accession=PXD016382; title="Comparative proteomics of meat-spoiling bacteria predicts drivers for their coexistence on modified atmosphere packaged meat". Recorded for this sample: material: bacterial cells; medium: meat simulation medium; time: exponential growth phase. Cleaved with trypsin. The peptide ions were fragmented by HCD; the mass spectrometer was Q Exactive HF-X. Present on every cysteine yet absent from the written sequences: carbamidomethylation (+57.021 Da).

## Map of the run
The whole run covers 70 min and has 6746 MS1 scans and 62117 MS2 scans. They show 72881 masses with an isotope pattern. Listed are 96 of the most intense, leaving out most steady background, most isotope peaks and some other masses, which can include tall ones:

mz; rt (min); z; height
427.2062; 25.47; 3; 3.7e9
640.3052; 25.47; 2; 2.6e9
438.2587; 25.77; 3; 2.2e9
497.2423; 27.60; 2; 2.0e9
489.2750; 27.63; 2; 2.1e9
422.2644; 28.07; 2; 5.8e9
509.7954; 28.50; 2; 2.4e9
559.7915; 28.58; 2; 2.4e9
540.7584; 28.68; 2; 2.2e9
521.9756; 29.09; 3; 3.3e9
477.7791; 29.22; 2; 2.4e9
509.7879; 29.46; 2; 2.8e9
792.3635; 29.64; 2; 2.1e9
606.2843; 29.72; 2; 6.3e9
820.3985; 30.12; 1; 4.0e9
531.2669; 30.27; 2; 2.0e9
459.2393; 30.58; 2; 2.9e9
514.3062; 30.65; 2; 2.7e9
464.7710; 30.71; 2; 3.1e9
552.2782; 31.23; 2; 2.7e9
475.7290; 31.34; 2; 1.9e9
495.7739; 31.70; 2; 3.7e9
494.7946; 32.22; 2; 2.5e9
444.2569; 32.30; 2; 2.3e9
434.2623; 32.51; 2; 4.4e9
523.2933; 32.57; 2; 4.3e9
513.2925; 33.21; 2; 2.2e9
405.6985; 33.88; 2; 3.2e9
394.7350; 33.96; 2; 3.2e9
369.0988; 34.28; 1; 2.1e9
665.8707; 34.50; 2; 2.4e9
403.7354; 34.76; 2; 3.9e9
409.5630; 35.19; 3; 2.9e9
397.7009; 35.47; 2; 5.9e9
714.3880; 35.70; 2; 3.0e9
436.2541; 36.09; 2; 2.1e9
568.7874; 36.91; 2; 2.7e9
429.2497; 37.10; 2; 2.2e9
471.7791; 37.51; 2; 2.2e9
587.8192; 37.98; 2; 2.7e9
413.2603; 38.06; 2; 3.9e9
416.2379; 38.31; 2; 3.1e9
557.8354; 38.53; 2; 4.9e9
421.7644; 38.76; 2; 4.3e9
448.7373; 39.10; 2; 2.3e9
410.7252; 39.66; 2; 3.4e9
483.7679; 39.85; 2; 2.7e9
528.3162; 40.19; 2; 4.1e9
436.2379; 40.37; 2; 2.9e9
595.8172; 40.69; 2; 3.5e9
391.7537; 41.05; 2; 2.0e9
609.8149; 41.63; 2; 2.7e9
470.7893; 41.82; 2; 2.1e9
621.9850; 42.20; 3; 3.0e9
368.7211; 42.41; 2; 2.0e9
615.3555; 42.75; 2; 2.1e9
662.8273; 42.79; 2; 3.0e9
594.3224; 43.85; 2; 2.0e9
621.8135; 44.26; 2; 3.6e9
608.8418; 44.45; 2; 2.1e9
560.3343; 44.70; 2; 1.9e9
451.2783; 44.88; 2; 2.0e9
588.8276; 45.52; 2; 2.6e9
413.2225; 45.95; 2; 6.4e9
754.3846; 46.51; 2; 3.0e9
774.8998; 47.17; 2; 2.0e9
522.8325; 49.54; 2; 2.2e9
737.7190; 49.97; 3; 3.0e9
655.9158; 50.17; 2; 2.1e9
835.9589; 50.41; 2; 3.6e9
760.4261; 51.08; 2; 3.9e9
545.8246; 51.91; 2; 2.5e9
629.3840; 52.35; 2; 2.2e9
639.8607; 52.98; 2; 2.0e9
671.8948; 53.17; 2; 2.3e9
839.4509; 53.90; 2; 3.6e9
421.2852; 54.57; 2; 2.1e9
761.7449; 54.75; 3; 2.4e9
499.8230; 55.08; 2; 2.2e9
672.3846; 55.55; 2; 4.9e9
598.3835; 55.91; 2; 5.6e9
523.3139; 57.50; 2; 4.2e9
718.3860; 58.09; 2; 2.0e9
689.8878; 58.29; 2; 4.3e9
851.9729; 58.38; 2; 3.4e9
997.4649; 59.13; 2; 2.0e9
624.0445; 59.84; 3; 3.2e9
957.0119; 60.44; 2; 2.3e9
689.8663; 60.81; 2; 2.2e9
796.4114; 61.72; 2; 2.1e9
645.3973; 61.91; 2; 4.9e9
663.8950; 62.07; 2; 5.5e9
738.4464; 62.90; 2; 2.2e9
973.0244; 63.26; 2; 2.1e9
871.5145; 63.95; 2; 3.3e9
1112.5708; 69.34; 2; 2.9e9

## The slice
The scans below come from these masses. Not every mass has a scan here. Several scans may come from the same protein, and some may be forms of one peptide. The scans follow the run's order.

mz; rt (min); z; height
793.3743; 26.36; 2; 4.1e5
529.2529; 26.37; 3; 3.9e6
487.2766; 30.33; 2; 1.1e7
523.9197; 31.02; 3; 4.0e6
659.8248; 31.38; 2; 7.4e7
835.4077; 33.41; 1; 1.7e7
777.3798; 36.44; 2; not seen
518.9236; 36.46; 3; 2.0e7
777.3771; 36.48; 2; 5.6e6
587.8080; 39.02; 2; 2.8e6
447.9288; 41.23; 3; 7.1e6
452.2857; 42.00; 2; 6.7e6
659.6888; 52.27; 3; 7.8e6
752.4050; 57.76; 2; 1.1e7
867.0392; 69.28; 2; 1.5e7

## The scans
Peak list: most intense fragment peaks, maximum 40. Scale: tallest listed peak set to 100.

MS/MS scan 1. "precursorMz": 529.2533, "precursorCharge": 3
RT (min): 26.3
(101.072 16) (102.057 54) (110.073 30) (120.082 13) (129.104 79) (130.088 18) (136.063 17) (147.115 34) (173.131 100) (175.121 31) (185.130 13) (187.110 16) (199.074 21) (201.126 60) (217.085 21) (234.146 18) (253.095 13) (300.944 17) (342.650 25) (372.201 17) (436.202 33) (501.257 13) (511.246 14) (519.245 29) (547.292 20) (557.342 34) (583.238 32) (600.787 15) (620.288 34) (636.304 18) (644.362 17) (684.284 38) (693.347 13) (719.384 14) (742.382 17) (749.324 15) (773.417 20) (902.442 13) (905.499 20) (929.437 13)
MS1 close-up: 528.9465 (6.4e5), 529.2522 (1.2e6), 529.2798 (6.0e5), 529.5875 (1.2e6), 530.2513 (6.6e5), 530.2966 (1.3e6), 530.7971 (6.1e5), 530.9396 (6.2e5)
Ranked matches:
1. KIESVSEETM[Oxidation]NM[Oxidation]R | 0.99
Peak annotations: 102.057 immonium E, 684.284 y5, 557.342 b5, 620.288 y5-CH4SO, 436.202 y3, 583.238 y4, 175.121 y1, 342.650 y5++, 773.417 b7, 372.201 y3-CH4SO, 644.362 b6, 902.442 b8

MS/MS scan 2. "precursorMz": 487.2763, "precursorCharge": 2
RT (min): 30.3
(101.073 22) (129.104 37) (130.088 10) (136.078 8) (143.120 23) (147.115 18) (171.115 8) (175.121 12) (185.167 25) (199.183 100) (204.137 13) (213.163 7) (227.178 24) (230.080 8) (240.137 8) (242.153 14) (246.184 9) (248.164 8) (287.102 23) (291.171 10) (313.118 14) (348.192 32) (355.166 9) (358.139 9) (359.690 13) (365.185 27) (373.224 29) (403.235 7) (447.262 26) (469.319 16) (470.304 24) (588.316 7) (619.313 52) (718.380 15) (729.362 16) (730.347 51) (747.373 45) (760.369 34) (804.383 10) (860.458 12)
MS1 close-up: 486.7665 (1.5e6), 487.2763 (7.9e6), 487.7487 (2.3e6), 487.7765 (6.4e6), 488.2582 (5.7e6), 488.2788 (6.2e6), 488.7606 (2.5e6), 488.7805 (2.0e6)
Ranked matches:
1. LLQGDVGSGK | 0.99
Peak annotations: 199.183 a2, 619.313 y7, 730.347 y8-NH3, 747.373 y8, 129.104 y1-H2O, 348.192 y4, 365.185 y8-H2O++, 447.262 y5, 227.178 b2, 101.073 immonium Q, 147.115 y1, 729.362 y8-H2O, 242.153 int(LQ), 204.137 y2, 860.458 y9, 291.171 y3, 130.088 y1-NH3

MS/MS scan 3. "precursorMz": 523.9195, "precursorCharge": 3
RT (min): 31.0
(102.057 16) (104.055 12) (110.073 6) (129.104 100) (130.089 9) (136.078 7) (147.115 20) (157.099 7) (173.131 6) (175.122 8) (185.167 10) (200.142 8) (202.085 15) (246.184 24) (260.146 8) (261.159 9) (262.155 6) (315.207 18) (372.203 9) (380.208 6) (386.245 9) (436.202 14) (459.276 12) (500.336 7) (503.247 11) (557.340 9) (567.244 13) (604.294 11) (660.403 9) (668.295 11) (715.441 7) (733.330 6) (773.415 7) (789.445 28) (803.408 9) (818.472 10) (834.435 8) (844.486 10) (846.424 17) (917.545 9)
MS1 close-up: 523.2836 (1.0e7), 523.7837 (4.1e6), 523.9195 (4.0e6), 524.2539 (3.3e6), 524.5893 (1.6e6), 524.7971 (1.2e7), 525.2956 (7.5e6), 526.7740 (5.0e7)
Relative to scan 1, this peptide measures about 16.00 Da lighter. Recurring here: scan 1's b5, b7, y1 and y3. Shifted by that mass: scan 1's y4 to 567.244, y5 to 668.295.
Ranked matches:
1. KIESVSEETMNM[Oxidation]R | 0.85
Peak annotations: 102.057 immonium E, 436.202 y3, 567.244 y4, 104.055 immonium M, 668.295 y5, 604.294 y5-CH4SO, 503.247 y4-CH4SO, 557.340 b5, 372.203 y3-CH4SO, 175.122 y1, 773.415 b7
Further peaks fit a co-eluting peptide: MKETVVDVK, 2+, precursor 524.80. Ions: 147.115 y1, 246.184 y2, 260.146 b2, 660.403 y6, 789.445 y7, 803.408 b7, 917.545 y8

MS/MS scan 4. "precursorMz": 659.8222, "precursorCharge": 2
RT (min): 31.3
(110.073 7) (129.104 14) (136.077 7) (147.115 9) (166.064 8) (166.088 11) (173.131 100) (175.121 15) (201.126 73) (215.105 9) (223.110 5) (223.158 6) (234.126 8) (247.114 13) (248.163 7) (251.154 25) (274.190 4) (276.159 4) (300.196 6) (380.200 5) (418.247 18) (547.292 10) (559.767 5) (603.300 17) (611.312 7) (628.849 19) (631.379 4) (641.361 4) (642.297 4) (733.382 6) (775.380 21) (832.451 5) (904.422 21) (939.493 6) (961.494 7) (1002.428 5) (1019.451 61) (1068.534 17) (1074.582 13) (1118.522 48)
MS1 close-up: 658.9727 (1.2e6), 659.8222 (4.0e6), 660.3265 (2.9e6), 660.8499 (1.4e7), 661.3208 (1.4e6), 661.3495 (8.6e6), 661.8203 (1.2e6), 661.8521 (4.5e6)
Ranked matches:
1. SIVDENNEGSVR | 0.99
Peak annotations: 173.131 a2, 201.126 b2, 1019.451 y9, 1118.522 y10, 904.422 y8, 775.380 y7, 418.247 y4, 175.121 y1, 547.292 y5, 215.105 int(VD), 300.196 b3, 1002.428 y9-NH3, 559.767 y10++, 274.190 y2

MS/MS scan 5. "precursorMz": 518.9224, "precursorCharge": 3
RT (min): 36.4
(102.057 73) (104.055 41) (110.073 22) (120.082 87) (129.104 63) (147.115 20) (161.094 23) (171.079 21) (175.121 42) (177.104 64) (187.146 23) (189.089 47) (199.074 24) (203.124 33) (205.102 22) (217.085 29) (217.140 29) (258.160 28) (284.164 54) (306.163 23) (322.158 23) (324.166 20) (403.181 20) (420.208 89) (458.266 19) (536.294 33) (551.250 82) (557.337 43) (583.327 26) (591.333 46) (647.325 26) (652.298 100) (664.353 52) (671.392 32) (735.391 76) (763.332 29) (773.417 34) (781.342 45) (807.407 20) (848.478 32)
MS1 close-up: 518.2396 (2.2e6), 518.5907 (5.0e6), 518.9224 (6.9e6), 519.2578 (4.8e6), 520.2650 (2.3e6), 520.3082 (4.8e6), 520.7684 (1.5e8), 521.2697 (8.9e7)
Ranked matches:
1. KIESVSEETMNMR picked at isotope +1 | 0.99
Peak annotations: 652.298 y5, 420.208 y3, 551.250 y4, 102.057 immonium E, 781.342 y6, 557.337 b5, 175.121 y1, 104.055 immonium M, 773.417 b7, 763.332 y6-H2O, 306.163 y2, 403.181 y3-NH3, 458.266 b4

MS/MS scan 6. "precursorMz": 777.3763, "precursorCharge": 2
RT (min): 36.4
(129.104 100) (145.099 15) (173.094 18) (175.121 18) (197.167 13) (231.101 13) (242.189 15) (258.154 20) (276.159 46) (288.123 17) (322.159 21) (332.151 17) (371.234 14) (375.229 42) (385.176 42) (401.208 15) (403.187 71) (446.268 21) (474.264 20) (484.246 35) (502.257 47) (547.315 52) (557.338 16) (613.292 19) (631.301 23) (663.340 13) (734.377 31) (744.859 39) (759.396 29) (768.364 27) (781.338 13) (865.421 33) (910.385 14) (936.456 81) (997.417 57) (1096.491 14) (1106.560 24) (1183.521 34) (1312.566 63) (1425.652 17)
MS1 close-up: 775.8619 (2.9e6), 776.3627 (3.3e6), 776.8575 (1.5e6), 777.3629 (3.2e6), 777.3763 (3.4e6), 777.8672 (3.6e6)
Ranked matches:
1. KIESVSEETMNMR | 0.99
Peak annotations: 403.187 int(ESVS), 1312.566 y11, 997.417 y8, 502.257 b9++, 1183.521 y10, 175.121 y1, 1425.652 y12, 557.338 b5, 242.189 b2, 371.234 b3, 1096.491 y9, 910.385 y7, 781.338 y6

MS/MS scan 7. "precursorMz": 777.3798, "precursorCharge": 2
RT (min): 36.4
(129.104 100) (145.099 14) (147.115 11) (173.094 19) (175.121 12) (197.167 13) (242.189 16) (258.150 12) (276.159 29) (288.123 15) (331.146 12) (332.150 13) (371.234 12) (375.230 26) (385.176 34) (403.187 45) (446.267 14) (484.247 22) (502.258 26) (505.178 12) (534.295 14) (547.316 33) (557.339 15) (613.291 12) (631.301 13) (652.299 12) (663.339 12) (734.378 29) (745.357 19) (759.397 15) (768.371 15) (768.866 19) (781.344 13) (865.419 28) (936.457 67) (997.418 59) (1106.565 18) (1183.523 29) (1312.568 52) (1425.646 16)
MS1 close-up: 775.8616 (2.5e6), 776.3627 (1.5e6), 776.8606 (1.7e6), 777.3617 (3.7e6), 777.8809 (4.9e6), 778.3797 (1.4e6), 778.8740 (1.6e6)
Same precursor as scan 6 and at about the same time. Shared peaks include that scan's b5, b9++, y1, y6, y8, y10, y11 and y12.
Ranked matches:
1. KIESVSEETMNMR | 0.99
Peak annotations: 997.418 y8, 1312.568 y11, 403.187 int(ESVS), 1183.523 y10, 502.258 b9++, 768.866 prec-NH3++, 242.189 b2, 1425.646 y12, 557.339 b5, 768.371 prec-H2O++, 781.344 y6, 371.234 b3, 175.121 y1, 652.299 y5

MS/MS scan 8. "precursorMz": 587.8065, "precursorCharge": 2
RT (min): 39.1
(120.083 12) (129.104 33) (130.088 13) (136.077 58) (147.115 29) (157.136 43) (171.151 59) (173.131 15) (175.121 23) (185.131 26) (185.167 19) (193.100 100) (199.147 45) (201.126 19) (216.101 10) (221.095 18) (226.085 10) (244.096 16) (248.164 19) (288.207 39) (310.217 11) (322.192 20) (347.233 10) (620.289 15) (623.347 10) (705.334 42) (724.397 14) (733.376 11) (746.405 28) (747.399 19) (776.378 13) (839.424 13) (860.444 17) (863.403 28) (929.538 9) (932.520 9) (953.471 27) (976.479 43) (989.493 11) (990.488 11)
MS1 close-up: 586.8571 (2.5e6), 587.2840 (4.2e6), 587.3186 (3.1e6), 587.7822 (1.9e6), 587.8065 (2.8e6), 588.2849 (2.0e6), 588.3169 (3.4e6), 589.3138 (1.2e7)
Ranked matches:
1. VVNEICGDLR | 0.99
Peak annotations: 171.151 a2, 199.147 b2, 288.207 y2, 175.121 y1, 620.289 y5, 733.376 y6

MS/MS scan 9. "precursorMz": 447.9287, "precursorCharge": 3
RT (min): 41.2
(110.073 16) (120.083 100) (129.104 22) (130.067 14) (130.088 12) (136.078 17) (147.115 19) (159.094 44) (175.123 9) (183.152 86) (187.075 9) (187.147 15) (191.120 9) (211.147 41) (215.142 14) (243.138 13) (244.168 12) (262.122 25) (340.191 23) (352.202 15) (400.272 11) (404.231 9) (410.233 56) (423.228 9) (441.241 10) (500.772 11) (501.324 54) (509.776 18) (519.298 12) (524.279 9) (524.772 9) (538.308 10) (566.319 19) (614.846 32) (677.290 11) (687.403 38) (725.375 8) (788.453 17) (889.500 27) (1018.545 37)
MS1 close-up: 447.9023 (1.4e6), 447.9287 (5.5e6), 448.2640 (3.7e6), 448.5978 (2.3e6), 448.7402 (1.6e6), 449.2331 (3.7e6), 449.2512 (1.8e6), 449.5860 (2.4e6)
Ranked matches:
1. IPIETTWTRPK | 0.99
Peak annotations: 183.152 a2, 410.233 y10+++, 501.324 y4, 159.094 immonium W, 211.147 b2, 687.403 y5, 1018.545 y8, 614.846 y10++, 889.500 y7, 340.191 int(PIE), 129.104 y1-H2O, 566.319 y9++, 147.115 y1, 509.776 y8++, 788.453 y6, 215.142 int(IE-CO), 243.138 int(IE), 244.168 y2, 130.088 y1-NH3, 500.772 y8-H2O++, 400.272 y3, 441.241 int(PIET)

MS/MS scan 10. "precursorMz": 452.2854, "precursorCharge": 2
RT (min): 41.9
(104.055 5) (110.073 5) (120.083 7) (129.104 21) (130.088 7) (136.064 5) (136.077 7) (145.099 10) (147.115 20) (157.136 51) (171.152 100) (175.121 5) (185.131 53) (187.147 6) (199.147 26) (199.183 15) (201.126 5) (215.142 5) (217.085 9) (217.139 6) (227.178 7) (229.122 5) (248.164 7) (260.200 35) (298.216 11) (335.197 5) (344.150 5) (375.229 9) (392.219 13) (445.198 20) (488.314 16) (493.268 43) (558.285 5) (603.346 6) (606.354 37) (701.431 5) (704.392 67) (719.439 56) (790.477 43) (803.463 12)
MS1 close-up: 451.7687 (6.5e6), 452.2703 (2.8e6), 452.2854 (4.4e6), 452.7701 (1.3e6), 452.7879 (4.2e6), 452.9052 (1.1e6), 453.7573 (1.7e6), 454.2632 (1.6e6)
Ranked matches:
1. IALLTGSTK | 0.99
Peak annotations: 719.439 y7, 185.131 b2, 157.136 a2, 493.268 y5, 790.477 y8, 606.354 y6, 129.104 y1-H2O, 147.115 y1, 199.183 int(LL-CO), 392.219 y4, 298.216 b3, 227.178 int(LL), 248.164 y2, 130.088 y1-NH3, 187.147 int(LT-CO), 335.197 y3, 215.142 int(LT), 701.431 y7-H2O
Further peaks fit a co-eluting peptide: VVTDLDLK, 2+, precursor 451.77. Ions: 199.147 b2, 260.200 y2, 375.229 y3, 488.314 y4, 603.346 y5, 704.392 y6, 803.463 y7

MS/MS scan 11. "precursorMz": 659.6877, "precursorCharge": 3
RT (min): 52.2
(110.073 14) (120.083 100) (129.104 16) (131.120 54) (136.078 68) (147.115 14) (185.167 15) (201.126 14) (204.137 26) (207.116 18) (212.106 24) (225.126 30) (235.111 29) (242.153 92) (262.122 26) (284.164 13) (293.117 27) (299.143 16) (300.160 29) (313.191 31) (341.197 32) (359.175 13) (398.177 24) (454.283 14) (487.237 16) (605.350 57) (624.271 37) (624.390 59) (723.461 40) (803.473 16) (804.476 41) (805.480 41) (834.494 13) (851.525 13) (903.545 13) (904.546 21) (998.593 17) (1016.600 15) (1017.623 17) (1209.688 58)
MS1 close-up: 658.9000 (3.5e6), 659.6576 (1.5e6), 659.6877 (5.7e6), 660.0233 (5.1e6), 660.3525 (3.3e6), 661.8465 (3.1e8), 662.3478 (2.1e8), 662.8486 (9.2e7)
Ranked matches:
1. LQAYYEPNFQVGLLHGK | 0.99
Peak annotations: 120.083 immonium F, 242.153 b2, 136.078 immonium Y, 624.390 y6, 1209.688 y11, 605.350 y11++, 723.461 y7, 341.197 y3, 313.191 b3, 225.126 b2-NH3, 235.111 int(AY), 293.117 int(YE), 262.122 int(NF), 204.137 y2, 212.106 int(PN), 398.177 int(AYY), 207.116 int(AY-CO), 998.593 y9, 129.104 y1-H2O, 487.237 int(PNFQ), 147.115 y1, 110.073 immonium H, 454.283 y4, 851.525 y8, 359.175 int(PNF), 834.494 y8-NH3

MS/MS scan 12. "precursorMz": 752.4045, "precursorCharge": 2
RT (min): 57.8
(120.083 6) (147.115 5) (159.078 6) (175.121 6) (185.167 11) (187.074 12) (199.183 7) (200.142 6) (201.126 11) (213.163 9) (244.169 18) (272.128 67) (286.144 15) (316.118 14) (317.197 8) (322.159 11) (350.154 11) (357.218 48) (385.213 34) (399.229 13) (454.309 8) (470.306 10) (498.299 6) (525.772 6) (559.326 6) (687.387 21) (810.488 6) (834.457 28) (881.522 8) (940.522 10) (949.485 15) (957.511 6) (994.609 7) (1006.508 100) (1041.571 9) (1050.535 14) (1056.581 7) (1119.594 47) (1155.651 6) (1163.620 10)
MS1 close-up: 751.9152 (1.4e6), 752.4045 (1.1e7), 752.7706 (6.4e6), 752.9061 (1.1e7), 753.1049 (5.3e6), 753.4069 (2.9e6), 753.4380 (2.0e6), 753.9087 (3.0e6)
Ranked matches:
1. VGDIIGDFGALEAAR | 0.99
Peak annotations: 1006.508 y10, 272.128 b3, 357.218 a4, 1119.594 y11, 385.213 b4, 834.457 y8, 687.387 y7, 949.485 y9, 286.144 int(GDI), 399.229 int(GDII), 470.306 a5, 317.197 y3, 175.121 y1, 498.299 b5, 120.083 immonium F, 559.326 y5

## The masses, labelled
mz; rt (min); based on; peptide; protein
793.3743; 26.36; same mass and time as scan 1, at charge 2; KIESVSEETM[Oxidation]NM[Oxidation]R; Uncharacterized protein (A0A7Z8CYY5)
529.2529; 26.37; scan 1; KIESVSEETM[Oxidation]NM[Oxidation]R; Uncharacterized protein (A0A7Z8CYY5)
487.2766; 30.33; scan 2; LLQGDVGSGK; ATP-dependent DNA helicase RecG (A0A7Z8CXD9)
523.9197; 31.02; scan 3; KIESVSEETMNM[Oxidation]R; Uncharacterized protein (A0A7Z8CYY5)
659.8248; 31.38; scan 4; SIVDENNEGSVR; Uncharacterized protein (A0A7Z8CYY5)
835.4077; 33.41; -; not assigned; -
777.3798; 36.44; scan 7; KIESVSEETMNMR; Uncharacterized protein (A0A7Z8CYY5)
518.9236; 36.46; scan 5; KIESVSEETMNMR picked at isotope +1; Uncharacterized protein (A0A7Z8CYY5)
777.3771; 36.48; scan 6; KIESVSEETMNMR; Uncharacterized protein (A0A7Z8CYY5)
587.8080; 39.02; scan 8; VVNEICGDLR; ATP-dependent DNA helicase RecG (A0A7Z8CXD9)
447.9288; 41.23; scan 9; IPIETTWTRPK; ATP-dependent DNA helicase RecG (A0A7Z8CXD9)
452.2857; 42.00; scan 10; IALLTGSTK; ATP-dependent DNA helicase RecG (A0A7Z8CXD9)
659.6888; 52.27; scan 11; LQAYYEPNFQVGLLHGK; ATP-dependent DNA helicase RecG (A0A7Z8CXD9)
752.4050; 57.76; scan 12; VGDIIGDFGALEAAR; ATP-dependent DNA helicase RecG (A0A7Z8CXD9)
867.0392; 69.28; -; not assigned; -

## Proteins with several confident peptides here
- Scans 1, 3, 4, 5, 6 and 7: 2 peptides of Uncharacterized protein (CKN69_09880, A0A7Z8CYY5). These scans cover residues 19-31 and 38-49 of its 99 residues.
- Scans 2, 8, 9, 10, 11 and 12: 6 peptides of ATP-dependent DNA helicase RecG (CKN69_10800, A0A7Z8CXD9). These scans cover residues 265-274, 282-291, 337-345, 441-451, 495-511 and 632-646 of its 682 residues.